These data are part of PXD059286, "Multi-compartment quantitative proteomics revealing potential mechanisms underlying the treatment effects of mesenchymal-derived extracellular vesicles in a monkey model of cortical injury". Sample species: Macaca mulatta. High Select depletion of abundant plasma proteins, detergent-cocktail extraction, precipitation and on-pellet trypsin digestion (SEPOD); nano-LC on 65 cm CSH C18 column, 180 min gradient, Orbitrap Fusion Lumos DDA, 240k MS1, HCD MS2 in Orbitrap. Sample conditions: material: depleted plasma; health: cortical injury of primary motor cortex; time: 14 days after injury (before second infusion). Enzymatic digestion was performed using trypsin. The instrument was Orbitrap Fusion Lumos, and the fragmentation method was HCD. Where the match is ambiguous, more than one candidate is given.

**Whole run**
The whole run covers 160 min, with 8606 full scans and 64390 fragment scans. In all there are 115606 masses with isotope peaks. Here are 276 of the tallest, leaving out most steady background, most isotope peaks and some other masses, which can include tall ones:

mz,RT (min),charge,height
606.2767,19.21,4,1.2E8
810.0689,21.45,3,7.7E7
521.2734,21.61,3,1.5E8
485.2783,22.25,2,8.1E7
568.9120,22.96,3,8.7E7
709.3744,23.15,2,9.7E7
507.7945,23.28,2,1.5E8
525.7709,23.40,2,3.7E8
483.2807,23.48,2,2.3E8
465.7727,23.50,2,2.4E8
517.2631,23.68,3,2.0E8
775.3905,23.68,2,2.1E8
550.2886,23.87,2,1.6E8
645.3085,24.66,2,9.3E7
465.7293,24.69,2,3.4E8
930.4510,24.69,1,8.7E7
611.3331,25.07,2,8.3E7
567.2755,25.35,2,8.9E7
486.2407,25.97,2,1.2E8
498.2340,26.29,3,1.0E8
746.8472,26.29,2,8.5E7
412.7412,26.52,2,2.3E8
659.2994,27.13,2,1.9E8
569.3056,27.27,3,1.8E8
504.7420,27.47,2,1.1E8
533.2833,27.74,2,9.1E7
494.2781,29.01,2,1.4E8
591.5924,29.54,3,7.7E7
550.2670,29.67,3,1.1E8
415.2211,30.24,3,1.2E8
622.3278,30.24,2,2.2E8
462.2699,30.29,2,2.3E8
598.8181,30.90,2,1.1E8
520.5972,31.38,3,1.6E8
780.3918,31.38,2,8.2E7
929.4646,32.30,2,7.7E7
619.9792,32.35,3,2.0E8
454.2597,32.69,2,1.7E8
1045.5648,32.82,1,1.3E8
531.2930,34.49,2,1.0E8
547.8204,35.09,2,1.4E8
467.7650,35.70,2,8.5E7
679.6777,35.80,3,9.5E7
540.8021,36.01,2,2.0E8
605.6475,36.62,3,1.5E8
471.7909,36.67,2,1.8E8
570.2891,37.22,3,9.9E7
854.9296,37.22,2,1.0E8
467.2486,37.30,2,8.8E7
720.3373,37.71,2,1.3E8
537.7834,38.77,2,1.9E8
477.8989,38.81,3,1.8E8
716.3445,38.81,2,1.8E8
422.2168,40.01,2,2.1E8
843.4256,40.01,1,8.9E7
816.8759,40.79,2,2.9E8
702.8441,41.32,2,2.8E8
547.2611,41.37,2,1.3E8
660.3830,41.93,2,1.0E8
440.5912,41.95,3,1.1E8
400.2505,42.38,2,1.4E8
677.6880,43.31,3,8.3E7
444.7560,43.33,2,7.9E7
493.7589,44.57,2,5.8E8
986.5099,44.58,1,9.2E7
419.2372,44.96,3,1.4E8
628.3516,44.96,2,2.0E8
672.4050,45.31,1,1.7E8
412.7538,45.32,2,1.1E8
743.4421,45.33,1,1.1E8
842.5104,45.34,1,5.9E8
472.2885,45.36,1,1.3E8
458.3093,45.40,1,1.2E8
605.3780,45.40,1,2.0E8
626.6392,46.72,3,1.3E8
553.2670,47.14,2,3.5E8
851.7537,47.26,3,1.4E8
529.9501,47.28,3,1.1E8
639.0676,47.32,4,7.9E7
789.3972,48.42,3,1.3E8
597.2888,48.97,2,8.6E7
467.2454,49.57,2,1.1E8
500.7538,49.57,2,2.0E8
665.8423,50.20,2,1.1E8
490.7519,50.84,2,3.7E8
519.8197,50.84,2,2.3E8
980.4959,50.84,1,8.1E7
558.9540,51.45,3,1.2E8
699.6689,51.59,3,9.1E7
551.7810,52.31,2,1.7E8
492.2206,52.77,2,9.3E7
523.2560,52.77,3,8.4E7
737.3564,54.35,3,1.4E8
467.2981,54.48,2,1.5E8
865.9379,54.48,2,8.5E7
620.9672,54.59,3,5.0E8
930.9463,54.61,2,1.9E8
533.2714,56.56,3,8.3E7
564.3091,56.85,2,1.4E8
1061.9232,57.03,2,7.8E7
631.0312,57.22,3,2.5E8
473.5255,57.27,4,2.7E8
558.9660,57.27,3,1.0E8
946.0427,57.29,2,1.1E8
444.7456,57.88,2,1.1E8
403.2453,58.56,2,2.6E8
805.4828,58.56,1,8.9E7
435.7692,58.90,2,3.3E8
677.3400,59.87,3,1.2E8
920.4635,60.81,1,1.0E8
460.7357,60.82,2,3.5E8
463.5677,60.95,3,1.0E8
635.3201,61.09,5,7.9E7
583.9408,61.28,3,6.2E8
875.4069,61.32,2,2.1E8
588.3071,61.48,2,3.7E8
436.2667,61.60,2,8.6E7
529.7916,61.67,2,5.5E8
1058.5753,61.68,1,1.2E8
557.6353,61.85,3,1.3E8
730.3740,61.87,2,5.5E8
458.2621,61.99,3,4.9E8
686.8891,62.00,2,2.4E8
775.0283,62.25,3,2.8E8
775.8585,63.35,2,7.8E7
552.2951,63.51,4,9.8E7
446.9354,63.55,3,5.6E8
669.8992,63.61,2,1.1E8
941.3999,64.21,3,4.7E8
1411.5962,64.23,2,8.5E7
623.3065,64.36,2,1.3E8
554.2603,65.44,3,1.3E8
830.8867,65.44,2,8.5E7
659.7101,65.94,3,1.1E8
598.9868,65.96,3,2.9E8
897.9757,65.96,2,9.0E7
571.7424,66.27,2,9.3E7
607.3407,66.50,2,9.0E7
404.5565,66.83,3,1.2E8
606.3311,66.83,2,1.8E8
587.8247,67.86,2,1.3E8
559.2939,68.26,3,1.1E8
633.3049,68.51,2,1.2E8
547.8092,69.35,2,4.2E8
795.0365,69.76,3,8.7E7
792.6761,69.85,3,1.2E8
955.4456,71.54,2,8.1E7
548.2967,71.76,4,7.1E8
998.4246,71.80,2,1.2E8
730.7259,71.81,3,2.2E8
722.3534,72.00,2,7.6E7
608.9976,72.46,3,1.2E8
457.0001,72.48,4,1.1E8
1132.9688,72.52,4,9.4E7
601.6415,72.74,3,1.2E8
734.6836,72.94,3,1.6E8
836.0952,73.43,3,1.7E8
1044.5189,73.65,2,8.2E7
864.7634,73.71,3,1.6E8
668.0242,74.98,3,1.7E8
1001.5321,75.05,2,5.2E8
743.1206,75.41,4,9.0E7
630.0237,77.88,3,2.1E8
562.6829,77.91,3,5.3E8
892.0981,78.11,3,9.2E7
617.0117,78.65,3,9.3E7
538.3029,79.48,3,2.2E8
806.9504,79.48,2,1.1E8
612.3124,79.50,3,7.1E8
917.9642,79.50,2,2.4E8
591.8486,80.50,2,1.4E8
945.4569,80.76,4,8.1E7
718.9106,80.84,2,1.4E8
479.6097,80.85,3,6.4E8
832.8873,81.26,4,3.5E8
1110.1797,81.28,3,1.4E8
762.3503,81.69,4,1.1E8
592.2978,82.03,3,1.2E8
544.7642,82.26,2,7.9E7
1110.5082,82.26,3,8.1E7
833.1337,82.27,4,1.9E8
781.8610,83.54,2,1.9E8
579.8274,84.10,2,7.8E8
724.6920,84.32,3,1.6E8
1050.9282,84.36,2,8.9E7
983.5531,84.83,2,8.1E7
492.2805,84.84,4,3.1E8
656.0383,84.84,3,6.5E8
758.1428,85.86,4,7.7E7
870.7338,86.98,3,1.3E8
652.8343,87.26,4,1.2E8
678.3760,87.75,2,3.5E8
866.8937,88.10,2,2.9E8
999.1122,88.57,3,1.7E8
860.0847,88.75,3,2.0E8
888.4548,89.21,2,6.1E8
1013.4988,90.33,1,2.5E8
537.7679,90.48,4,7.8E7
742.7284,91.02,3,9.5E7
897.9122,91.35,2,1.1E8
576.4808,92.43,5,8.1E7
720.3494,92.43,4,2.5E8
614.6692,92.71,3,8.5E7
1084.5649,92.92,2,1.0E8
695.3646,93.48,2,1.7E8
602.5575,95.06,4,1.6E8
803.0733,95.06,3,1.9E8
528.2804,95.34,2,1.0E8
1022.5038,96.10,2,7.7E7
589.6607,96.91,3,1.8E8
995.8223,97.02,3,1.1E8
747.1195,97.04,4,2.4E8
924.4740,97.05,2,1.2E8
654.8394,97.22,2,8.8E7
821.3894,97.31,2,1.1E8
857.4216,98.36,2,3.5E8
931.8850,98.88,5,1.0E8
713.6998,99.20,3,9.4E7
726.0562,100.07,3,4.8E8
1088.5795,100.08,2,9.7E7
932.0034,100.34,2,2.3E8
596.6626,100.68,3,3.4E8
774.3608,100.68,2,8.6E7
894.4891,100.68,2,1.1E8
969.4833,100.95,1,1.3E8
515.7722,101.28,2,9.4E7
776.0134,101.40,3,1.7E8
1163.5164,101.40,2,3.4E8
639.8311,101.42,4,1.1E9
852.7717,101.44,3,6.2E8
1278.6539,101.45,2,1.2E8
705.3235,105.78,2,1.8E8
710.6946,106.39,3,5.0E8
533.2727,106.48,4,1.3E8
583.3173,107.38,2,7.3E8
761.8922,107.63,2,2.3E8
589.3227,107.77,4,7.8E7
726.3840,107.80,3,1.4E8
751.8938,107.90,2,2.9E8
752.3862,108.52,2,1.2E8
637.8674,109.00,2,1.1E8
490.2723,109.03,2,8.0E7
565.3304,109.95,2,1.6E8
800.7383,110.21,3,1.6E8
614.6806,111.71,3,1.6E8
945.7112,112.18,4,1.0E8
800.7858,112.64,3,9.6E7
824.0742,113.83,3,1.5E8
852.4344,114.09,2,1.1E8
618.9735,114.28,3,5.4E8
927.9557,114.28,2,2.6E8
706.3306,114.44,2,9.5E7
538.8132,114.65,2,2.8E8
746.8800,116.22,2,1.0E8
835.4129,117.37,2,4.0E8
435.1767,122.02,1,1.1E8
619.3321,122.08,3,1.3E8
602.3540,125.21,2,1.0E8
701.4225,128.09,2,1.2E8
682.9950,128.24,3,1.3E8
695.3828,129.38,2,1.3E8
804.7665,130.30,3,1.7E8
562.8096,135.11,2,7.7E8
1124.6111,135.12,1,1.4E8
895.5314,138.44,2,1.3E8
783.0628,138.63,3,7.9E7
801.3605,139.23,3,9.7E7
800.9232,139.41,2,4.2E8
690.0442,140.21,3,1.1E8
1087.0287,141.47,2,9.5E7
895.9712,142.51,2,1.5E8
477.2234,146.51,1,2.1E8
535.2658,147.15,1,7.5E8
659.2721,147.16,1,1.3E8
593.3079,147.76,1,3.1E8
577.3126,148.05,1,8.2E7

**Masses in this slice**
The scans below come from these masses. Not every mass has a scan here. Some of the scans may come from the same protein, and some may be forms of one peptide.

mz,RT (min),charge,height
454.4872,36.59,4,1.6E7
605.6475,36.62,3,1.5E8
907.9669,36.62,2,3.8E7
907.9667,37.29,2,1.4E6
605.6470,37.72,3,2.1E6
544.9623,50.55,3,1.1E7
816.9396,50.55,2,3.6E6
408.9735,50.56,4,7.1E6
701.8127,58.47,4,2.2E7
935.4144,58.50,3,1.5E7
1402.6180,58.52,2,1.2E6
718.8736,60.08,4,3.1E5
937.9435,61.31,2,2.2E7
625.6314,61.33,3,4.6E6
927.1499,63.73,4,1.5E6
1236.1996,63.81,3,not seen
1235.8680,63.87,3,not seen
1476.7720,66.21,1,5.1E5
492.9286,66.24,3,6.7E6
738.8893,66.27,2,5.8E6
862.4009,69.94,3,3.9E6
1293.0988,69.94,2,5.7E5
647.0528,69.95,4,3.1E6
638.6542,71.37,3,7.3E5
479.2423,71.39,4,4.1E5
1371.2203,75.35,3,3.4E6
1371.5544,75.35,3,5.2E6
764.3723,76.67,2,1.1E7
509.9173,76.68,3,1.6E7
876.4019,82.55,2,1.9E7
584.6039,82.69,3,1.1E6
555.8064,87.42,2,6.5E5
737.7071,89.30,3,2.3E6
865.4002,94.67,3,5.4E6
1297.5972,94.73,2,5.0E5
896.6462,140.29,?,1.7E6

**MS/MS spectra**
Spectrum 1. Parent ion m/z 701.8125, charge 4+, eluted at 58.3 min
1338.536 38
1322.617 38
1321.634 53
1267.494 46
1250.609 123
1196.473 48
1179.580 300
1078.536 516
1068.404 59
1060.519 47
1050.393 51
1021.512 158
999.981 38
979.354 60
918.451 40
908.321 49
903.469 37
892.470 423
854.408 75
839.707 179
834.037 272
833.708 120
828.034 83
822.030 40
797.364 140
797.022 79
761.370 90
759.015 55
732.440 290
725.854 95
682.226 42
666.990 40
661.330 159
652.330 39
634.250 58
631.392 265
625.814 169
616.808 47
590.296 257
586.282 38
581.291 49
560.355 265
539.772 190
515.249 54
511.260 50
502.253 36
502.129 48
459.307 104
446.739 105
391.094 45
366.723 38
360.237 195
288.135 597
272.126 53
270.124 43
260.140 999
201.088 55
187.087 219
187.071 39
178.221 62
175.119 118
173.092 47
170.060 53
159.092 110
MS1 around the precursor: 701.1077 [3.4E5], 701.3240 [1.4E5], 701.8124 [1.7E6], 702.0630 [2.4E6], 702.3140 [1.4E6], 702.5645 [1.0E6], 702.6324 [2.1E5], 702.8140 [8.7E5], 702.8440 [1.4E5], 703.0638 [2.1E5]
Assignments:
  175.12 y1 +R
  360.24 y3 +GK
  459.31 y4 +V
  560.36 y5 +T
  631.39 y6 +A
  732.44 y7 +T
  366.72 y7(2+)
  892.47 y8 +C(cam)
  446.74 y8(2+)
  1021.51 y9 +E
  511.26 y9(2+)
  1078.54 y10 +G
  539.77 y10(2+)
  1179.58 y11 +T
  590.30 y11(2+)
  1250.61 y12 +A
  625.81 y12(2+)
  661.33 y13(2+) +A
  725.85 y14(2+) +E
  761.37 y15(2+) +A
  854.41 y17(2+) +DA
  918.45 y18(2+) +K
  999.98 y19(2+) +Y
  666.99 y19(3+)
  797.02 y22(3+) +DC(cam)D
  839.71 y23(3+) +Q
  288.14 b2 +TW
  502.25 y9-H2O(2+)
  1060.52 y10-H2O
  581.29 y11-H2O(2+)
  616.81 y12-H2O(2+)
  652.33 y13-H2O(2+)
  270.12 b2-H2O
  260.14 a2
  173.09 int(AT)
  187.07 int(DA)
  201.09 int(AE)
  272.13 int(AAE)
  391.09 int(DC(cam)D)
  159.09 immonium W
  797.36 y22(3+) M+1
Ranking:
1. TWQDC(cam)DYKDAAEAATGEC(cam)TATVGKR, probability 0.99
From: Cystatin kininogen-type domain-containing protein (KNG1, G7MK69)

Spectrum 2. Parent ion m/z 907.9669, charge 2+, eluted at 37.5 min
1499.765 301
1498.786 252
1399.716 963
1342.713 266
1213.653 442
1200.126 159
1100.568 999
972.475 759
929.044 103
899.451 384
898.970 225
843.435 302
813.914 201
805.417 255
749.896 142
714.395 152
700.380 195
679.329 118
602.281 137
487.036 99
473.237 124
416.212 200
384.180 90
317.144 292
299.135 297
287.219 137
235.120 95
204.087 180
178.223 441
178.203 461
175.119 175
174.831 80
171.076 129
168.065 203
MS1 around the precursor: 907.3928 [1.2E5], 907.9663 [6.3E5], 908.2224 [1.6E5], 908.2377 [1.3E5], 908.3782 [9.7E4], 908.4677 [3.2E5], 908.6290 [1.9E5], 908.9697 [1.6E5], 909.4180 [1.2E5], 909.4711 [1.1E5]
Assignments:
  175.12 y1 +R
  714.40 y6
  843.44 y7 +E
  972.48 y8 +E
  1100.57 y9 +K
  1213.65 y10 +I
  1342.71 y11 +E
  1399.72 y12 +G
  1498.79 y13 +V
  749.90 y13(2+)
  813.91 y14(2+) +Q
  317.14 b3 +STQ
  416.21 b4 +V
  473.24 b5 +G
  602.28 b6 +E
  805.42 y14-NH3(2+)
  171.08 b2-H2O
  299.14 b3-H2O
  898.97 p-H2O(2+)
  899.45 p-NH3(2+)
Ranking:
1. STQVGEIKEETTSHLR, probability 0.99
From: a variant or close relative of Cystatin kininogen-type domain-containing protein (KNG1, G7MK69)

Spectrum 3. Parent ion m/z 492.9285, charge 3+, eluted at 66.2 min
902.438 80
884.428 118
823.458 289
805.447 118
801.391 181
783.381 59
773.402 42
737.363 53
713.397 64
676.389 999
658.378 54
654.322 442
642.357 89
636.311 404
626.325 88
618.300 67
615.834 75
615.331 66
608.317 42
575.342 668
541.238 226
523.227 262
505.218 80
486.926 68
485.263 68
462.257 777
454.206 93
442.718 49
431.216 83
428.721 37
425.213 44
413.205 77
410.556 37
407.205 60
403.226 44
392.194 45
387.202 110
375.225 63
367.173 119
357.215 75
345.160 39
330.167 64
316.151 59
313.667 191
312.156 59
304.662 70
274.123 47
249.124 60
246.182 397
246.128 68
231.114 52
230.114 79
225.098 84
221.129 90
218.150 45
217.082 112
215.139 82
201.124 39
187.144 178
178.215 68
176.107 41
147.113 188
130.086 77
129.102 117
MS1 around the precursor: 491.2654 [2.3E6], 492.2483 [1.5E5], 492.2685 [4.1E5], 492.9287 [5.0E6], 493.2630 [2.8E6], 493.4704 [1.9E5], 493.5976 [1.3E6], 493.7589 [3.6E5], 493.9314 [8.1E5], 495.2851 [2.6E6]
Assignments:
  147.11 y1 +K
  246.18 y2 +V
  375.23 y3 +E
  462.26 y4 +S
  575.34 y5 +L
  676.39 y6 +T
  823.46 y7 +F
  230.11 b2 +TQ
  367.17 b3 +H
  454.21 b4 +S
  541.24 b5 +S
  654.32 b6 +L
  801.39 b7 +F
  902.44 b8 +T
  129.10 y1-H2O
  130.09 y1-NH3
  357.22 y3-H2O
  658.38 y6-H2O
  805.45 y7-H2O
  403.23 y7-H2O(2+)
  615.33 y11-H2O(2+)
  523.23 b5-H2O
  636.31 b6-H2O
  783.38 b7-H2O
  392.19 b7-H2O(2+)
  884.43 b8-H2O
  442.72 b8-H2O(2+)
  626.33 a6
  773.40 a7
  486.93 p-H2O(3+)
  187.14 int(TL-CO)
  201.12 int(SL)
  215.14 int(TL)
  217.08 int(SE)
  221.13 int(FT-CO)
  225.10 int(HS)
  231.11 int(FT-H2O)
  249.12 int(FT)
  312.16 int(LSE-H2O)
  316.15 int(SEV)
  330.17 int(LSE)
  425.21 int(HSSL)
  431.22 int(TLSE)
  615.83 y11-H2O(2+) M+1
Ranking:
1. TQHSSLFTLSEVK, probability 0.99
From: Cystatin kininogen-type domain-containing protein (KNG1, G7MK69)

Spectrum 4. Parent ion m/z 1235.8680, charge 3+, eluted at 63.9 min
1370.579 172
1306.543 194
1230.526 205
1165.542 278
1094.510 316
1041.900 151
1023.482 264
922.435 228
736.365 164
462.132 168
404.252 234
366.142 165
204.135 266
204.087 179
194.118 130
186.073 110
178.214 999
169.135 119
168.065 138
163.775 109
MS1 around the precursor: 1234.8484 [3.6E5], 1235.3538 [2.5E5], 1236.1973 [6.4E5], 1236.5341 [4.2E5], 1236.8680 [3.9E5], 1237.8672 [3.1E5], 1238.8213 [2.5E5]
Assignments:
  204.14 y2 +GK
  404.25 y4 +TV
  736.37 y7 +C(cam)TA
  922.44 y9 +GE
  1023.48 y10 +T
  1094.51 y11 +A
  1165.54 y12 +A
  462.13 b4
  1306.54 b23(2+)
  194.12 y4-NH3(2+)
Ranking:
1. EGDC(cam)PVQSGKTWQDC(cam)DYKDAAEAATGEC(cam)TATVGK, probability 0.60
From: Cystatin kininogen-type domain-containing protein (KNG1, G7MK69), if the peptide is right

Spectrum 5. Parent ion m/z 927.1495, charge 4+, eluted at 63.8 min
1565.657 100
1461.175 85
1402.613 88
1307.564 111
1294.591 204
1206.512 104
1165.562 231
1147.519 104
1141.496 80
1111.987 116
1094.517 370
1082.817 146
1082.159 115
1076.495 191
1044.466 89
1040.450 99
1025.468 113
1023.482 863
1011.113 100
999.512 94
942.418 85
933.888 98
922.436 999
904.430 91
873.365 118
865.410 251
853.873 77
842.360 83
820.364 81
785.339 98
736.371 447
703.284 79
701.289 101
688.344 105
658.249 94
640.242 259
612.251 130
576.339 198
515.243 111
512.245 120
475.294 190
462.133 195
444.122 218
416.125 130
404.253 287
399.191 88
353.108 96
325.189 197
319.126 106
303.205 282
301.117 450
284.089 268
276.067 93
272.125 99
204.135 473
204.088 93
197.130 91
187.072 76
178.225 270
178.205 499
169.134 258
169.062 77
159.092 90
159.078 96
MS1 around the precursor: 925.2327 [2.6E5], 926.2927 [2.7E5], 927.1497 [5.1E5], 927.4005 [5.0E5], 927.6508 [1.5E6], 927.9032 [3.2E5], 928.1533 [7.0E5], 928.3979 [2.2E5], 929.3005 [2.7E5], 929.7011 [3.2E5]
Assignments:
  204.14 y2 +GK
  303.21 y3 +V
  404.25 y4 +T
  475.29 y5 +A
  576.34 y6 +T
  736.37 y7 +C(cam)
  865.41 y8 +E
  922.44 y9 +G
  1023.48 y10 +T
  512.25 y10(2+)
  1094.52 y11 +A
  1165.56 y12 +A
  1294.59 y13 +E
  1082.16 y30(3+)
  187.07 b2 +EG
  462.13 b4 +DC(cam)
  658.25 b6 +PV
  1206.51 b21(2+)
  1565.66 b28(2+)
  904.43 y9-H2O
  1076.50 y11-H2O
  169.06 b2-H2O
  284.09 b3-H2O
  444.12 b4-H2O
  640.24 b6-H2O
  1040.45 b10-H2O
  1141.50 b11-H2O
  159.08 a2
  169.13 int(PV-CO)
  197.13 int(PV)
  272.13 int(AAE)
  276.07 int(DC(cam))
  325.19 int(PVQ)
  159.09 immonium W
Ranking:
1. EGDC(cam)PVQSGKTWQDC(cam)DYKDAAEAATGEC(cam)TATVGK, probability 0.90
From: Cystatin kininogen-type domain-containing protein (KNG1, G7MK69)

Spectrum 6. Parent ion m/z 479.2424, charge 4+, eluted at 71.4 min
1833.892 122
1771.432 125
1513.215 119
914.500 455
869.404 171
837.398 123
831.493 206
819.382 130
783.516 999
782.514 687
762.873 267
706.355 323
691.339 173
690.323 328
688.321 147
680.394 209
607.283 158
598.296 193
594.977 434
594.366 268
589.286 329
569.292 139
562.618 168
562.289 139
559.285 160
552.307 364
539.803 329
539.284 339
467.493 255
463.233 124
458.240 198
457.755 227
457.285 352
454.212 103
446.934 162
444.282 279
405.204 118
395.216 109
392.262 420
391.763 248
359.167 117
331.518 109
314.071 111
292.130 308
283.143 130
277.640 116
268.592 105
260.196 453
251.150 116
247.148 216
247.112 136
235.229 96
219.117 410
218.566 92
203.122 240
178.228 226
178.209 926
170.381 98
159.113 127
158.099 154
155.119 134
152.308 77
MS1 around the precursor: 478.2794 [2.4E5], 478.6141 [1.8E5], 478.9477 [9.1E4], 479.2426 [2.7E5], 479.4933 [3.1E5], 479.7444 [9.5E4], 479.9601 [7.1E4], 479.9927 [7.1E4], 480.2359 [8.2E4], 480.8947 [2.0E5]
Assignments:
  260.20 y2 +IK
  552.31 y4 +YE
  680.39 y5 +K
  914.50 y7 +SF
  457.76 y7(2+)
  539.28 y8(2+) +Y
  594.98 y14(3+)
  589.29 b5
  690.32 b6 +T
  837.40 b7 +F
  819.38 b7-H2O
  203.12 a2
  359.17 int(RSD)
  458.24 int(VRSD)
Ranking:
1. MVRSDTFYSFKYEIK, probability 0.99
From: Cystatin kininogen-type domain-containing protein (KNG1, G7MK69)

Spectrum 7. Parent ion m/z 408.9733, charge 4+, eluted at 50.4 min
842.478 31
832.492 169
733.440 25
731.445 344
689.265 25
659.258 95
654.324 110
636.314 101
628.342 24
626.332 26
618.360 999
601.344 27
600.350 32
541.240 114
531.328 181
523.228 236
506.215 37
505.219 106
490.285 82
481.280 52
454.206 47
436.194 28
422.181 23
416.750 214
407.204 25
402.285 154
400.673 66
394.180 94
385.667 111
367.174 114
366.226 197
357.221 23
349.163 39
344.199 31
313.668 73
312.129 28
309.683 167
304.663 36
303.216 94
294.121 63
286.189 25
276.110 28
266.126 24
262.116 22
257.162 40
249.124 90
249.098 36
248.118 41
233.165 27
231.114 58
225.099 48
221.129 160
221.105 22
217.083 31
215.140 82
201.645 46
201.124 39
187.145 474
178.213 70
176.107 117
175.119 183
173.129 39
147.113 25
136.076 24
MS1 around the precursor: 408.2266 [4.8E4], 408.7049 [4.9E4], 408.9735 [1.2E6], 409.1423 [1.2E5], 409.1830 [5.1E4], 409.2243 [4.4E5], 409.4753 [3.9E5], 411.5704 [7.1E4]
Against scan 3, this peptide measures about 156.10 Da heavier. Recurring here: scan 3's b3, b4, b5 and b6. Moved by the same mass: that scan's y1 to 303.22 (y2 here), y2 to 402.29 (y3 here), y3 to 531.33 (y4 here), y4 to 618.36 (y5 here), y5 to 731.45 (y6 here).
Assignments:
  175.12 y1 +R
  303.22 y2 +K
  402.29 y3 +V
  201.65 y3(2+)
  531.33 y4 +E
  618.36 y5 +S
  309.68 y5(2+)
  731.45 y6 +L
  366.23 y6(2+)
  832.49 y7 +T
  416.75 y7(2+)
  490.29 y8(2+) +F
  367.17 b3 +TQH
  454.21 b4 +S
  541.24 b5 +S
  654.32 b6 +L
  286.19 y2-NH3
  257.16 y4-H2O(2+)
  600.35 y5-H2O
  357.22 y6-H2O(2+)
  481.28 y8-H2O(2+)
  349.16 b3-H2O
  436.19 b4-H2O
  523.23 b5-H2O
  262.12 b5-H2O(2+)
  636.31 b6-H2O
  626.33 a6
  173.13 int(SL-CO)
  187.15 int(TL-CO)
  201.12 int(SL)
  215.14 int(TL)
  217.08 int(SE)
  221.13 int(FT-CO)
  225.10 int(HS)
  231.11 int(FT-H2O)
  249.12 int(FT)
  266.13 int(QH)
  294.12 int(HSS-H2O)
  312.13 int(HSS)
Ranking:
1. TQHSSLFTLSEVKR, probability 0.99
From: Cystatin kininogen-type domain-containing protein (KNG1, G7MK69)

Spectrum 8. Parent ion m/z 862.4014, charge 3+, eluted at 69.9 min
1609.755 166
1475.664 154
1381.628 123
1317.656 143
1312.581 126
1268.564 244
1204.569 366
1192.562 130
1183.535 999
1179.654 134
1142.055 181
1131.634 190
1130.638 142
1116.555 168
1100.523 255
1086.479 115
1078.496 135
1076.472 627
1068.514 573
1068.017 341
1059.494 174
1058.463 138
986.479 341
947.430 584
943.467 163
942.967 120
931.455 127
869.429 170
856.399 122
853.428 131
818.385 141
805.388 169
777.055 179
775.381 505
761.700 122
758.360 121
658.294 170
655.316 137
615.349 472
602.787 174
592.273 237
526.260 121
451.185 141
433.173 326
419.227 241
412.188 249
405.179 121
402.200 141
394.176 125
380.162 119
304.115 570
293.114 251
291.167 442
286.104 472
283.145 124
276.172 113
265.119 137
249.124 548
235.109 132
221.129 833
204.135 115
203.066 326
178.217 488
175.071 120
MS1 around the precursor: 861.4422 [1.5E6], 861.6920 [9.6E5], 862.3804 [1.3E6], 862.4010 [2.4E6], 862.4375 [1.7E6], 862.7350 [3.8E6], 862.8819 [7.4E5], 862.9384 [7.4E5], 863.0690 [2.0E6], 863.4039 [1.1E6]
Assignments:
  204.14 y2 +GK
  291.17 y3 +S
  419.23 y4 +Q
  615.35 y6 +PV
  775.38 y7 +C(cam)
  947.43 y9 +GD
  1076.47 y10 +E
  1204.57 y11 +K
  602.79 y11(2+)
  1317.66 y12 +I
  1609.76 y14 +YE
  805.39 y14(2+)
  869.43 y15(2+) +K
  942.97 y16(2+) +F
  986.48 y17(2+) +S
  1068.02 y18(2+) +Y
  203.07 b2 +SD
  304.12 b3 +T
  451.19 b4 +F
  1268.56 b10
  1381.63 b11 +I
  402.20 y4-NH3
  758.36 y7-NH3
  1058.46 y10-H2O
  1059.49 y18-NH3(2+)
  286.10 b3-H2O
  433.17 b4-H2O
  175.07 a2
  856.40 p-H2O(3+)
  221.13 int(TF-CO)
  235.11 int(SF)
  249.12 int(TF)
  265.12 int(YE-CO)
  276.17 int(FK)
  293.11 int(YE)
  394.18 int(TFY-H2O)
  412.19 int(TFY)
  943.47 y16(2+) M+1
  1068.51 y18(2+) M+1
Ranking:
1. SDTFYSFKYEIKEGDC(cam)PVQSGK, probability 0.99
From: Cystatin kininogen-type domain-containing protein (KNG1, G7MK69)

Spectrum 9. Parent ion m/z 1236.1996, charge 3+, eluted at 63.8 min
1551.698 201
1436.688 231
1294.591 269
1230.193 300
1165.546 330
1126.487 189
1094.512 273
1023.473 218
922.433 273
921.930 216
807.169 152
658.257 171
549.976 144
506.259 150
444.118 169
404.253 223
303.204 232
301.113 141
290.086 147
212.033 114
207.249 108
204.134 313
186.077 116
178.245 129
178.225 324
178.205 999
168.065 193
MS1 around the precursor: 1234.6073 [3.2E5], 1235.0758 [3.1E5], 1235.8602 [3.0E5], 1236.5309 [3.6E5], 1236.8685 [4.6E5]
Assignments:
  204.13 y2 +GK
  303.20 y3 +V
  404.25 y4 +T
  922.43 y9
  1023.47 y10 +T
  1094.51 y11 +A
  1165.55 y12 +A
  1294.59 y13 +E
  1436.69 y15 +AA
  1551.70 y16 +D
  921.93 y18(2+) +YK
  658.26 b6
  444.12 b4-H2O
  1230.19 p-NH3(3+)
Ranking:
1. EGDC(cam)PVQSGKTWQDC(cam)DYKDAAEAATGEC(cam)TATVGK isolated at M+1, probability 0.90
From: Cystatin kininogen-type domain-containing protein (KNG1, G7MK69)

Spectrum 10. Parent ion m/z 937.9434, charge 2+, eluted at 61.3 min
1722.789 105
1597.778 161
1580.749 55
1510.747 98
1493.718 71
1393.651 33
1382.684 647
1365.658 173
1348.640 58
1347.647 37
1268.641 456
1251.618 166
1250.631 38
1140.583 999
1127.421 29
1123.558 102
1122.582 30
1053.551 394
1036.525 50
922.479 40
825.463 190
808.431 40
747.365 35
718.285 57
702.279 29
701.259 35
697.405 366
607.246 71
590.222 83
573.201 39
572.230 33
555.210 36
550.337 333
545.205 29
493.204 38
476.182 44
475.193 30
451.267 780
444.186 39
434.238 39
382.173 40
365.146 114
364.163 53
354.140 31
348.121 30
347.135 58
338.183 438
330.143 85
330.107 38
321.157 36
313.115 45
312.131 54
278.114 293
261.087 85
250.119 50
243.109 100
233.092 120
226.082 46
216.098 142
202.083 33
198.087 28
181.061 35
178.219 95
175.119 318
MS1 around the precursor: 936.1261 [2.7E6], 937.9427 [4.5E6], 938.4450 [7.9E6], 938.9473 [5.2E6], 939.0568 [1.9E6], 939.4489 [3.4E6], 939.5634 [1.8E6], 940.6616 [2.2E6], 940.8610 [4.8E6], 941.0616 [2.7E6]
Assignments:
  175.12 y1 +R
  338.18 y2 +Y
  451.27 y3 +L
  550.34 y4 +V
  697.41 y5 +F
  825.46 y6 +Q
  1053.55 y8 +NN
  1140.58 y9 +S
  1268.64 y10 +Q
  1382.68 y11 +N
  1510.75 y12 +Q
  1597.78 y13 +S
  278.11 b2 +YN
  365.15 b3 +S
  493.20 b4 +Q
  607.25 b5 +N
  321.16 y2-NH3
  434.24 y3-NH3
  808.43 y6-NH3
  922.48 y7-NH3
  1036.53 y8-NH3
  1123.56 y9-NH3
  1250.63 y10-H2O
  1251.62 y10-NH3
  1365.66 y11-NH3
  1493.72 y12-NH3
  747.37 y12-NH3(2+)
  1580.75 y13-NH3
  261.09 b2-NH3
  347.14 b3-H2O
  348.12 b3-NH3
  475.19 b4-H2O
  476.18 b4-NH3
  590.22 b5-NH3
  718.29 b6-NH3
  250.12 a2
  198.09 int(SQ-H2O)
  202.08 int(NS)
  216.10 int(SQ)
  243.11 int(QN)
  312.13 int(NSQ-H2O)
  330.14 int(NSQ)
  444.19 int(NSQN)
Ranking:
1. YNSQNQSNNQFVLYR, probability 0.99
From: Cystatin kininogen-type domain-containing protein (KNG1, G7MK69)

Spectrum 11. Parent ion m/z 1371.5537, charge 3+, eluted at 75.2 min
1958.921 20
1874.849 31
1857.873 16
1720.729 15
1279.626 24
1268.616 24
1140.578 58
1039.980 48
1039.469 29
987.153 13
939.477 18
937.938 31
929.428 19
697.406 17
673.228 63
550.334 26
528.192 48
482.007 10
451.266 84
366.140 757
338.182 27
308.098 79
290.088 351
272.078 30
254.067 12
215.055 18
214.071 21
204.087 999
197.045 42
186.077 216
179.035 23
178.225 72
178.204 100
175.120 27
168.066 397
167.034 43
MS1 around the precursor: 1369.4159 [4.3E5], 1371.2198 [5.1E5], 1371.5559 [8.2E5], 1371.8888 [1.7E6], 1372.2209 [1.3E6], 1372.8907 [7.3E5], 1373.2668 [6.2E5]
Assignments: no assignments
Ranking: none found

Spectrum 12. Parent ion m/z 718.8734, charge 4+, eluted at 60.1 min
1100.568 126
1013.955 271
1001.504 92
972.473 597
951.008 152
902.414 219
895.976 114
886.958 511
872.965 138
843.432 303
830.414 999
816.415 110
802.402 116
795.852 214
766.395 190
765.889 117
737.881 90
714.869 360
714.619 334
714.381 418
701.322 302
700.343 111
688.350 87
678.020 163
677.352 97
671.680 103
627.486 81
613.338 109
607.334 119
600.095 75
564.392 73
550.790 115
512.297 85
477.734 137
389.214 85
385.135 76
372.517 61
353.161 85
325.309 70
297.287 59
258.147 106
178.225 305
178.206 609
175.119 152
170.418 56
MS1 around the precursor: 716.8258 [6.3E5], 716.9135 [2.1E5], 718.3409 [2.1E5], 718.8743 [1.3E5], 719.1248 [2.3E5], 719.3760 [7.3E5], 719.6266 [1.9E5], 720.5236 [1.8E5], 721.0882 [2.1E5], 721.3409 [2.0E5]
Assignments:
  175.12 y1 +R
  512.30 y4 +SHL
  613.34 y5 +T
  714.38 y6 +T
  843.43 y7 +E
  972.47 y8 +E
  1100.57 y9 +K
  550.79 y9(2+)
  607.33 y10(2+) +I
  765.89 b14(2+)
  830.41 b15(2+) +E
  886.96 b16(2+) +I
  951.01 b17(2+) +K
  677.35 b18(3+) +E
  477.73 y8-H2O(2+)
  714.62 p-NH3(4+)
  258.15 int(KE)
  714.87 p-NH3(4+) M+1
  766.40 b14(2+) M+1
Ranking:
1. RPP(ox)GFSPFRSTQVGEIKEETTSHLR, probability 0.35
From: a variant or close relative of Cystatin kininogen-type domain-containing protein (KNG1, G7MK69), if the peptide is right

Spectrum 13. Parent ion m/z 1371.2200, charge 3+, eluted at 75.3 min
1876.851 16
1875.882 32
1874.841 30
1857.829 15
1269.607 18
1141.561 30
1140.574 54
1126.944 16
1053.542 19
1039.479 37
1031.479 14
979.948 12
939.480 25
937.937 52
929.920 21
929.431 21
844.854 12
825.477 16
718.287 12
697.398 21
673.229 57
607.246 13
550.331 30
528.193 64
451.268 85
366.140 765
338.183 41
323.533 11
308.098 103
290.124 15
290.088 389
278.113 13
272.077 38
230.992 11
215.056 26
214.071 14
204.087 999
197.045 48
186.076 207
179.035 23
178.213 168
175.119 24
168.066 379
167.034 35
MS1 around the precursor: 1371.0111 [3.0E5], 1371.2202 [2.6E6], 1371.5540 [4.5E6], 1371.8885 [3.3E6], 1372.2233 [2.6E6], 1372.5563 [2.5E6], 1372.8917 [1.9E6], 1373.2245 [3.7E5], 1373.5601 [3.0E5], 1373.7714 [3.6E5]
Assignments:
  175.12 y1 +R
  338.18 y2 +Y
  451.27 y3 +L
  550.33 y4 +V
  697.40 y5 +F
  825.48 y6 +Q
  1053.54 y8 +NN
  1140.57 y9 +S
  278.11 b2 +YN
  607.25 b5 +SQN
  718.29 b6-NH3
  168.07 HexNAc-2H2O
  186.08 HexNAc-H2O
  204.09 HexNAc
  290.09 NeuGc-H2O
  308.10 NeuGc
  366.14 HexHexNAc
  528.19 Hex2HexNAc
  937.94 Y0(2+)
  1039.48 Y1(2+)
  1874.84 Y0
Ranking:
1. YNSQN(HexNAc4Hex5NeuGc2)QSNNQFVLYR, probability 0.90
From: Cystatin kininogen-type domain-containing protein (KNG1, G7MK69)

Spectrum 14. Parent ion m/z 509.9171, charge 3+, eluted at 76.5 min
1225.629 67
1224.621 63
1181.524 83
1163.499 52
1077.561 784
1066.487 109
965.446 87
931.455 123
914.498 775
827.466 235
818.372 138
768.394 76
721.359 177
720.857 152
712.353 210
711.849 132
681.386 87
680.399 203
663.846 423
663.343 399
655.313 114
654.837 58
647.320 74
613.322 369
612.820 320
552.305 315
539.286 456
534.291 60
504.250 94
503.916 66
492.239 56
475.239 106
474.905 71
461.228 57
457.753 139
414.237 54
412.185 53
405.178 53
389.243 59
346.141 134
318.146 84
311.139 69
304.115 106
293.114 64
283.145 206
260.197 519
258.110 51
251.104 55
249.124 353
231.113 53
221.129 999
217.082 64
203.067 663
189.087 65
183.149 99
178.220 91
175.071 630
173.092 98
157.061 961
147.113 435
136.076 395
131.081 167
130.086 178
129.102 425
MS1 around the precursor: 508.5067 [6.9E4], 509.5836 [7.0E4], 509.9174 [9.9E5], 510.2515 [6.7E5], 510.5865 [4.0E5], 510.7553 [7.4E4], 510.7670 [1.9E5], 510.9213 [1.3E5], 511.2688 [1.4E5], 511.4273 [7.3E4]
Relative to scan 6, the neutral mass is about 386.21 Da lighter. Shared peaks include scan 6's y2, y4, y5, y7, y7(2+) and y8(2+). Shifted by that mass: scan 6's b6 to 304.12 (b3 here).
Assignments:
  147.11 y1 +K
  260.20 y2 +I
  389.24 y3 +E
  552.31 y4 +Y
  680.40 y5 +K
  827.47 y6 +F
  414.24 y6(2+)
  914.50 y7 +S
  457.75 y7(2+)
  1077.56 y8 +Y
  539.29 y8(2+)
  1224.62 y9 +F
  612.82 y9(2+)
  663.34 y10(2+) +T
  720.86 y11(2+) +D
  203.07 b2 +SD
  304.12 b3 +T
  129.10 y1-H2O
  130.09 y1-NH3
  534.29 y4-H2O
  711.85 y11-H2O(2+)
  175.07 a2
  503.92 p-H2O(3+)
  189.09 int(DT-CO)
  217.08 int(DT)
  221.13 int(TF-CO)
  231.11 int(TF-H2O)
  249.12 int(TF)
  251.10 int(YS)
  283.15 int(FY-CO)
  293.11 int(YE)
  311.14 int(FY)
  412.19 int(TFY)
  136.08 immonium Y
  504.25 p-H2O(3+) M+1
  613.32 y9(2+) M+1
  663.85 y10(2+) M+1
  712.35 y11-H2O(2+) M+1
  721.36 y11(2+) M+1
  1225.63 y9 M+1
Ranking:
1. SDTFYSFKYEIK, probability 0.99
From: Cystatin kininogen-type domain-containing protein (KNG1, G7MK69)

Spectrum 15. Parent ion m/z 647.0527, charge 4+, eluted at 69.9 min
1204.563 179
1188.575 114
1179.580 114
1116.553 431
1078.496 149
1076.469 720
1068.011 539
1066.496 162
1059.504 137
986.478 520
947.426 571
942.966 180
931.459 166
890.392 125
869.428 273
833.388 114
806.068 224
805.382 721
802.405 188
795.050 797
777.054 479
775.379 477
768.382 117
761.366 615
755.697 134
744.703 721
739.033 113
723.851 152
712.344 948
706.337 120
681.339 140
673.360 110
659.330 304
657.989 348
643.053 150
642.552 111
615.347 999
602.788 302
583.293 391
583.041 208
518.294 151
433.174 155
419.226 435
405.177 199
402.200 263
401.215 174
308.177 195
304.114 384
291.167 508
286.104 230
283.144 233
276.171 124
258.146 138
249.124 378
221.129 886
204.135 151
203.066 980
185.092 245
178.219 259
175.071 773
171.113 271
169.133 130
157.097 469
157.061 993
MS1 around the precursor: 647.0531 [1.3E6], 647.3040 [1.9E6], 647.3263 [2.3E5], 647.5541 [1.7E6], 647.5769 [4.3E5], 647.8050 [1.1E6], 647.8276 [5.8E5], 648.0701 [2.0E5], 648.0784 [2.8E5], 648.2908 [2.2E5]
Same neutral mass as scan 8, in a different charge state and at about the same time. Recurring here: that scan's y10, y11, y11(2+), y14(2+), y15(2+), y16(2+), y17(2+) and y18(2+).
Assignments:
  204.14 y2 +GK
  291.17 y3 +S
  419.23 y4 +Q
  518.29 y5 +V
  615.35 y6 +P
  308.18 y6(2+)
  775.38 y7 +C(cam)
  947.43 y9 +GD
  1076.47 y10 +E
  1204.56 y11 +K
  602.79 y11(2+)
  659.33 y12(2+) +I
  723.85 y13(2+) +E
  805.38 y14(2+) +Y
  869.43 y15(2+) +K
  942.97 y16(2+) +F
  986.48 y17(2+) +S
  657.99 y17(3+)
  1068.01 y18(2+) +Y
  712.34 y18(3+)
  761.37 y19(3+) +F
  795.05 y20(3+) +T
  833.39 y21(3+) +D
  203.07 b2 +SD
  304.11 b3 +T
  401.22 y4-H2O
  1059.50 y18-NH3(2+)
  286.10 b3-H2O
  433.17 b4-H2O
  175.07 a2
  642.55 p-H2O(4+)
  221.13 int(TF-CO)
  249.12 int(TF)
  258.15 int(KE)
  276.17 int(FK)
Ranking:
1. SDTFYSFKYEIKEGDC(cam)PVQSGK, probability 0.99
From: Cystatin kininogen-type domain-containing protein (KNG1, G7MK69)

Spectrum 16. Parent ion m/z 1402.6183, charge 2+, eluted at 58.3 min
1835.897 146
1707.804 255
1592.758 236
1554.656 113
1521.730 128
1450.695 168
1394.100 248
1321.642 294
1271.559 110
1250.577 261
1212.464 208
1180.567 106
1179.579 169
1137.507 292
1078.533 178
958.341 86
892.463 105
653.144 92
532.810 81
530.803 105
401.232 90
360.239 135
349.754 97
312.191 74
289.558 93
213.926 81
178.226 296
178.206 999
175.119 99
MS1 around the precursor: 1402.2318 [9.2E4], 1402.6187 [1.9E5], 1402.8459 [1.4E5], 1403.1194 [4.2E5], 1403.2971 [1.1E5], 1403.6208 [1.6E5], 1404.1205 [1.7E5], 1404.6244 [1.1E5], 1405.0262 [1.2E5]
Same neutral mass as scan 1, at another charge and at about the same time. Shared peaks include scan 1's y1, y3, y8, y10 and y11.
Assignments:
  175.12 y1 +R
  360.24 y3 +GK
  892.46 y8
  1078.53 y10 +GE
  1179.58 y11 +T
  1321.64 y13 +AA
  1450.70 y14 +E
  1521.73 y15 +A
  1592.76 y16 +A
  1707.80 y17 +D
  1835.90 y18 +K
  1137.51 y21(2+) +C(cam)DY
  1212.46 b9
  1394.10 p-NH3(2+)
Ranking:
1. TWQDC(cam)DYKDAAEAATGEC(cam)TATVGKR, probability 0.99
From: Cystatin kininogen-type domain-containing protein (KNG1, G7MK69)

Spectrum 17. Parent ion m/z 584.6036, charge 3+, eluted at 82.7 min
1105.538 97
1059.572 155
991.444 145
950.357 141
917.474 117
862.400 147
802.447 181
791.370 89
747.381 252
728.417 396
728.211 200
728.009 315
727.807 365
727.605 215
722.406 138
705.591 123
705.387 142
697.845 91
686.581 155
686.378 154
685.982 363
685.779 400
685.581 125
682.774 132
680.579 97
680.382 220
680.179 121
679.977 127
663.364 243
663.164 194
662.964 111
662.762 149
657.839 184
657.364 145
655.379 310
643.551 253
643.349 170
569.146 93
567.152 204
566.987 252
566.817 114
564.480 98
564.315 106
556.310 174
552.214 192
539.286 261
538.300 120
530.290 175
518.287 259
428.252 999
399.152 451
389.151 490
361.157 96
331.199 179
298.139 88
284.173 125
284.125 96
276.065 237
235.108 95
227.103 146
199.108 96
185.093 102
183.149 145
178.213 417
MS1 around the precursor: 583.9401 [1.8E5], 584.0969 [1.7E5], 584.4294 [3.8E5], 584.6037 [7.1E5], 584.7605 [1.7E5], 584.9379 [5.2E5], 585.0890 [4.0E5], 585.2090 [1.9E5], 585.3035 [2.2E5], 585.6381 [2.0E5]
Assignments:
  331.20 y3 +PSK
  428.25 y4 +P
  556.31 y5 +Q
  655.38 y6 +V
  802.45 y7 +F
  917.47 y8 +D
  276.07 b2 +C(cam)D
  389.15 b3 +I
  552.21 b4 +Y
  950.36 b8
  538.30 y5-H2O
  539.29 y5-NH3
  361.16 a3
  284.13 int(PGE)
  399.15 int(PGED)
Ranking:
1. C(cam)DIYPGEDFVQPPSK, probability 0.99
From: Cystatin kininogen-type domain-containing protein (KNG1, G7MK69)

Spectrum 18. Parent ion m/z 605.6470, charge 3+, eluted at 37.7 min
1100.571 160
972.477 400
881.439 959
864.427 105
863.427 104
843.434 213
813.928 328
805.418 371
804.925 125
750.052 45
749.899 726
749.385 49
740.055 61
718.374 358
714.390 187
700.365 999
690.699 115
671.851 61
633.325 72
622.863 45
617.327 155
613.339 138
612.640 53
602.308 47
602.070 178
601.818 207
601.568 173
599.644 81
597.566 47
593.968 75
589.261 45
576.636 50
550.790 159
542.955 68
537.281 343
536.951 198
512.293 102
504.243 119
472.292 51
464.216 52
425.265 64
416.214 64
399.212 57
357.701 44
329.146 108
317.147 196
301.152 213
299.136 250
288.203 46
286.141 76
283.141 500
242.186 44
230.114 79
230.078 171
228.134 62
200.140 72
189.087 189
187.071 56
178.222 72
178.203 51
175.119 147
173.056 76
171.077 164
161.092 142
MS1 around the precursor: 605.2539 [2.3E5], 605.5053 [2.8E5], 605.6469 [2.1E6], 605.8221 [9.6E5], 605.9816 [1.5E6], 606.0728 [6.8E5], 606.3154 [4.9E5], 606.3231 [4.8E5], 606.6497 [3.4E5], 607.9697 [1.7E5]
Same neutral mass as scan 2, at another charge and at about the same time. Shared peaks include scan 2's b4, y1, y6, y7, y8, y9, y13(2+) and y14(2+).
Assignments:
  175.12 y1 +R
  288.20 y2 +L
  425.27 y3 +H
  512.29 y4 +S
  613.34 y5 +T
  714.39 y6 +T
  357.70 y6(2+)
  843.43 y7 +E
  972.48 y8 +E
  1100.57 y9 +K
  550.79 y9(2+)
  671.85 y11(2+) +EI
  700.37 y12(2+) +G
  749.90 y13(2+) +V
  813.93 y14(2+) +Q
  542.96 y14(3+)
  576.64 y15(3+) +T
  189.09 b2 +ST
  317.15 b3 +Q
  416.21 b4 +V
  804.93 y14-H2O(2+)
  805.42 y14-NH3(2+)
  171.08 b2-H2O
  299.14 b3-H2O
  161.09 a2
  599.64 p-H2O(3+)
  187.07 int(GE)
  200.14 int(QV-CO)
  228.13 int(QV)
  230.11 int(TQ)
  242.19 int(IK)
  286.14 int(VGE)
Ranking:
1. STQVGEIKEETTSHLR, probability 0.99
From: a variant or close relative of Cystatin kininogen-type domain-containing protein (KNG1, G7MK69)

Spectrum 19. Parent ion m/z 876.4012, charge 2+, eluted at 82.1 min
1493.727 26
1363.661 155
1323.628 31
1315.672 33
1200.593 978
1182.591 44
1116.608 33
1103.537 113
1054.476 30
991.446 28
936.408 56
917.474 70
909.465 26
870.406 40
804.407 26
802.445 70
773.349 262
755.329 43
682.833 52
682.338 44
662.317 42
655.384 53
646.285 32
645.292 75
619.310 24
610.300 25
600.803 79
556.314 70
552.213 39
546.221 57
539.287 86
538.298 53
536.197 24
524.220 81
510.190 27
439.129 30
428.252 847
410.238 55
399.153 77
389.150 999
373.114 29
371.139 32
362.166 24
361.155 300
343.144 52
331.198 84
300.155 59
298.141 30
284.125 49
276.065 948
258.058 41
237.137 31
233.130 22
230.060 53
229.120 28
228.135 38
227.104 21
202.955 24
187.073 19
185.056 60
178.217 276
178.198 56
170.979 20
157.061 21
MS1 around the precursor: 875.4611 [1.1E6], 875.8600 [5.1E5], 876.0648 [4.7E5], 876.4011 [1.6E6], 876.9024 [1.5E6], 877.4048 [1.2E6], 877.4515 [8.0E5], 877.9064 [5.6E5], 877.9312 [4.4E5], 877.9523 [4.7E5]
Same neutral mass as scan 17, at another charge. Shared peaks include that scan's b3, b4, y3, y4, y5, y6, y7 and y8.
Assignments:
  331.20 y3 +PSK
  428.25 y4 +P
  556.31 y5 +Q
  655.38 y6 +V
  802.45 y7 +F
  917.47 y8 +D
  1103.54 y10 +GE
  1200.59 y11 +P
  600.80 y11(2+)
  1363.66 y12 +Y
  682.34 y12(2+)
  276.07 b2 +C(cam)D
  389.15 b3 +I
  552.21 b4 +Y
  410.24 y4-H2O
  538.30 y5-H2O
  539.29 y5-NH3
  1182.59 y11-H2O
  258.06 b2-H2O
  371.14 b3-H2O
  361.16 a3
  524.22 a4
  187.07 int(GE)
  228.14 int(VQ)
  229.12 int(DI)
  284.13 int(PGE)
  399.15 int(PGED)
  546.22 int(PGEDF)
  645.29 int(PGEDFV)
Ranking:
1. C(cam)DIYPGEDFVQPPSK, probability 0.99
From: Cystatin kininogen-type domain-containing protein (KNG1, G7MK69)

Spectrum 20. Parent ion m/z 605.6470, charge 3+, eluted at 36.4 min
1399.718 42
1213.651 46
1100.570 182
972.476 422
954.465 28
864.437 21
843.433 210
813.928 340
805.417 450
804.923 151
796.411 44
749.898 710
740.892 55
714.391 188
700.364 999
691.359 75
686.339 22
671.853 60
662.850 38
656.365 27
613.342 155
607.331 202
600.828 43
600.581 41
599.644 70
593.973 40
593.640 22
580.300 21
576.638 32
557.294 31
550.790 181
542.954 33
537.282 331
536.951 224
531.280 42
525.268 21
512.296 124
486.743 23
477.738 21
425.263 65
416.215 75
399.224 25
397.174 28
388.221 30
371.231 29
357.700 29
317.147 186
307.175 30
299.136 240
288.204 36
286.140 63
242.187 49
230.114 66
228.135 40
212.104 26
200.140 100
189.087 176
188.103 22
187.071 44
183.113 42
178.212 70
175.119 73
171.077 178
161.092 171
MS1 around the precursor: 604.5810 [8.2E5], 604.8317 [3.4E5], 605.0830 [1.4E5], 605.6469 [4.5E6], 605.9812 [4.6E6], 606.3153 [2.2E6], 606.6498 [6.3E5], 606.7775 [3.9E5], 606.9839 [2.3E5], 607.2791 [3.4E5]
Same precursor as scan 18. Shared peaks include that scan's y9, y9(2+), y11(2+), y12(2+), y13(2+), y14(2+), y14(3+) and y15(3+).
Assignments:
  175.12 y1 +R
  288.20 y2 +L
  425.26 y3 +H
  512.30 y4 +S
  613.34 y5 +T
  307.18 y5(2+)
  714.39 y6 +T
  357.70 y6(2+)
  843.43 y7 +E
  972.48 y8 +E
  486.74 y8(2+)
  1100.57 y9 +K
  550.79 y9(2+)
  1213.65 y10 +I
  607.33 y10(2+)
  671.85 y11(2+) +E
  1399.72 y12 +G
  700.36 y12(2+)
  749.90 y13(2+) +V
  813.93 y14(2+) +Q
  542.95 y14(3+)
  576.64 y15(3+) +T
  189.09 b2 +ST
  317.15 b3 +Q
  416.22 b4 +V
  954.47 y8-H2O
  477.74 y8-H2O(2+)
  662.85 y11-H2O(2+)
  691.36 y12-H2O(2+)
  740.89 y13-H2O(2+)
  804.92 y14-H2O(2+)
  805.42 y14-NH3(2+)
  171.08 b2-H2O
  299.14 b3-H2O
  161.09 a2
  388.22 a4
  599.64 p-H2O(3+)
  187.07 int(GE)
  200.14 int(QV-CO)
  212.10 int(TQ-H2O)
  228.14 int(QV)
  230.11 int(TQ)
  242.19 int(IK)
  286.14 int(VGE)
  371.23 int(EIK)
  399.22 int(VGEI)
Ranking:
1. STQVGEIKEETTSHLR, probability 0.99
From: a variant or close relative of Cystatin kininogen-type domain-containing protein (KNG1, G7MK69)

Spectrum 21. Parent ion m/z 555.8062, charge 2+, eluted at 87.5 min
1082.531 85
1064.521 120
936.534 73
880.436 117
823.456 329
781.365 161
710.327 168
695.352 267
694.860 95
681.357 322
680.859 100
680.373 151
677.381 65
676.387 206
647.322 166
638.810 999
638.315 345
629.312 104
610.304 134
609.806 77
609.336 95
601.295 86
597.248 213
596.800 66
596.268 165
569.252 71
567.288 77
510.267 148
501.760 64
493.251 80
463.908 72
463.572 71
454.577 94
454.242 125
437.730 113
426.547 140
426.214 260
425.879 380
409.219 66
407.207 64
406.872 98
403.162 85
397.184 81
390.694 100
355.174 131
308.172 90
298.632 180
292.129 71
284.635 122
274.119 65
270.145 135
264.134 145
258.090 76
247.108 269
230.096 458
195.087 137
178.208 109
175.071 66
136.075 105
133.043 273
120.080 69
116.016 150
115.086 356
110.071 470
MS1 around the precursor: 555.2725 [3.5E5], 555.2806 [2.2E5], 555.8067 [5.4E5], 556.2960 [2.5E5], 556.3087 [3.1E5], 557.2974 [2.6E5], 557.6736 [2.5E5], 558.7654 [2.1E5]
Against scan 3, this peptide measures about 366.17 Da lighter. The peaks in common include that scan's y6 and y7. Shifted by that mass: scan 3's b5 to 175.07 (b2 here).
Assignments:
  676.39 y6
  823.46 y7 +F
  936.53 y8 +L
  175.07 b2 +SS
  270.15 b3-H2O
  120.08 immonium F
Ranking:
1. SSLFTLSEVK, probability 0.55
From: Cystatin kininogen-type domain-containing protein (KNG1, G7MK69), if the peptide is right

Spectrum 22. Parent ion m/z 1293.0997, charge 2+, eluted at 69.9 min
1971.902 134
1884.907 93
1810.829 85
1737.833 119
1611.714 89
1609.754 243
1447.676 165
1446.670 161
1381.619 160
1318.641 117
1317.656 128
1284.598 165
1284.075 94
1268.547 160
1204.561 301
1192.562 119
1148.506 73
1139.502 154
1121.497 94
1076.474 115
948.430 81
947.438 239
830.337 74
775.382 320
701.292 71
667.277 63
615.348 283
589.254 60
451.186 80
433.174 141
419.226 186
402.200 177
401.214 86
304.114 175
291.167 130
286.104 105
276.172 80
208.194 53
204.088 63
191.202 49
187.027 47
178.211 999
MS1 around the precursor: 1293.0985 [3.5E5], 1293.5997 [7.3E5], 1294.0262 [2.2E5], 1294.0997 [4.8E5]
Same neutral mass as scan 8, at another charge and at about the same time. The peaks in common include that scan's y4, y6, y7, y9, y10, y11, y12 and y14.
Assignments:
  291.17 y3 +SGK
  419.23 y4 +Q
  615.35 y6 +PV
  775.38 y7 +C(cam)
  947.44 y9 +GD
  1076.47 y10 +E
  1204.56 y11 +K
  1317.66 y12 +I
  1446.67 y13 +E
  1609.75 y14 +Y
  1737.83 y15 +K
  1884.91 y16 +F
  304.11 b3 +SDT
  451.19 b4 +F
  701.29 b6 +YS
  1139.50 b9 +FKY
  1268.55 b10 +E
  1381.62 b11 +I
  1810.83 b15
  401.21 y4-H2O
  402.20 y4-NH3
  286.10 b3-H2O
  433.17 b4-H2O
  830.34 b7-H2O
  1121.50 b9-H2O
  1284.08 p-H2O(2+)
  1284.60 p-NH3(2+)
  276.17 int(FK)
  1447.68 y13 M+1
Ranking:
1. SDTFYSFKYEIKEGDC(cam)PVQSGK, probability 0.99
From: Cystatin kininogen-type domain-containing protein (KNG1, G7MK69)

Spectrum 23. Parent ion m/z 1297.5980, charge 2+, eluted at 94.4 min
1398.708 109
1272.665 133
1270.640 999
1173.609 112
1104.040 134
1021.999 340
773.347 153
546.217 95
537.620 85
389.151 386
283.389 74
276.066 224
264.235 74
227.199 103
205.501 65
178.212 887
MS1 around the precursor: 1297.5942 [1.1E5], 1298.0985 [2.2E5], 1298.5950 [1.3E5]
Compared with scan 17, this peptide measures about 842.39 Da heavier. The peaks in common include that scan's b2 and b3. Moved by the same mass: that scan's y4 to 1270.64 (y11 here), y5 to 1398.71 (y12 here).
Assignments:
  1270.64 y11
  1398.71 y12 +Q
  1022.00 y18(2+)
  276.07 b2 +C(cam)D
  389.15 b3 +I
Ranking:
1. C(cam)DIYPGEDFVQPPSKIC(cam)VGC(cam)PR, probability 0.90
From: Cystatin kininogen-type domain-containing protein (KNG1, G7MK69)

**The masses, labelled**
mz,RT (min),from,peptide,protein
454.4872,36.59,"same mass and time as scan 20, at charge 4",STQVGEIKEETTSHLR,a variant or close relative of KNG1
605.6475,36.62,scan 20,STQVGEIKEETTSHLR,a variant or close relative of KNG1
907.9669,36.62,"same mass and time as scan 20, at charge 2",STQVGEIKEETTSHLR,a variant or close relative of KNG1
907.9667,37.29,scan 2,STQVGEIKEETTSHLR,a variant or close relative of KNG1
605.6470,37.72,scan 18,STQVGEIKEETTSHLR,a variant or close relative of KNG1
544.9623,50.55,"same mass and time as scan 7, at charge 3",TQHSSLFTLSEVKR,KNG1
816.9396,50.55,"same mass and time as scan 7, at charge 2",TQHSSLFTLSEVKR,KNG1
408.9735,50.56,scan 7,TQHSSLFTLSEVKR,KNG1
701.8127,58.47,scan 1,TWQDC(cam)DYKDAAEAATGEC(cam)TATVGKR,KNG1
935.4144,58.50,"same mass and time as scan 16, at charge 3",TWQDC(cam)DYKDAAEAATGEC(cam)TATVGKR,KNG1
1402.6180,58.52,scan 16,TWQDC(cam)DYKDAAEAATGEC(cam)TATVGKR,KNG1
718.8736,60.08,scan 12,RPP(ox)GFSPFRSTQVGEIKEETTSHLR (only a guess),"a variant or close relative of KNG1, if the peptide is right"
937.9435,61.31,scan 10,YNSQNQSNNQFVLYR,KNG1
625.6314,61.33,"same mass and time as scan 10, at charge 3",YNSQNQSNNQFVLYR,KNG1
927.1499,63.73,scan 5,EGDC(cam)PVQSGKTWQDC(cam)DYKDAAEAATGEC(cam)TATVGK,KNG1
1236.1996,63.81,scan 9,EGDC(cam)PVQSGKTWQDC(cam)DYKDAAEAATGEC(cam)TATVGK isolated at M+1,KNG1
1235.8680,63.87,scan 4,EGDC(cam)PVQSGKTWQDC(cam)DYKDAAEAATGEC(cam)TATVGK (uncertain),"KNG1, if the peptide is right"
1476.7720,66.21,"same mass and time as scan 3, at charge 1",TQHSSLFTLSEVK,KNG1
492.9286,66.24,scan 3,TQHSSLFTLSEVK,KNG1
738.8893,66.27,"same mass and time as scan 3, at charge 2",TQHSSLFTLSEVK,KNG1
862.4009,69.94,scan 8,SDTFYSFKYEIKEGDC(cam)PVQSGK,KNG1
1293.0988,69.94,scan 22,SDTFYSFKYEIKEGDC(cam)PVQSGK,KNG1
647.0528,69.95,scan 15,SDTFYSFKYEIKEGDC(cam)PVQSGK,KNG1
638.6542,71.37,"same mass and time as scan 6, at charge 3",MVRSDTFYSFKYEIK,KNG1
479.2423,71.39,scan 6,MVRSDTFYSFKYEIK,KNG1
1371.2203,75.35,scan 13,YNSQN(HexNAc4Hex5NeuGc2)QSNNQFVLYR,KNG1
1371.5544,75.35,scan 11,unknown,-
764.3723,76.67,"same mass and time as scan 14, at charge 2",SDTFYSFKYEIK,KNG1
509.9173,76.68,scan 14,SDTFYSFKYEIK,KNG1
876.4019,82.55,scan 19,C(cam)DIYPGEDFVQPPSK,KNG1
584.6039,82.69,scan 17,C(cam)DIYPGEDFVQPPSK,KNG1
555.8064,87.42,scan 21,SSLFTLSEVK (uncertain),"KNG1, if the peptide is right"
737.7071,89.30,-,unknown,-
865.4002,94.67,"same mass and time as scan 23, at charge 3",C(cam)DIYPGEDFVQPPSKIC(cam)VGC(cam)PR,KNG1
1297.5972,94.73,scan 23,C(cam)DIYPGEDFVQPPSKIC(cam)VGC(cam)PR,KNG1
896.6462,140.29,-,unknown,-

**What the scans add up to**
- Scans 1, 2, 3, 5, 6, 7, 8, 9, 10, 13, 14, 15, 16, 17, 18, 19, 20, 22 and 23: 11 peptides of Cystatin kininogen-type domain-containing protein (KNG1, G7MK69) or of its close relatives. Scans 4, 12 and 21 may belong here too.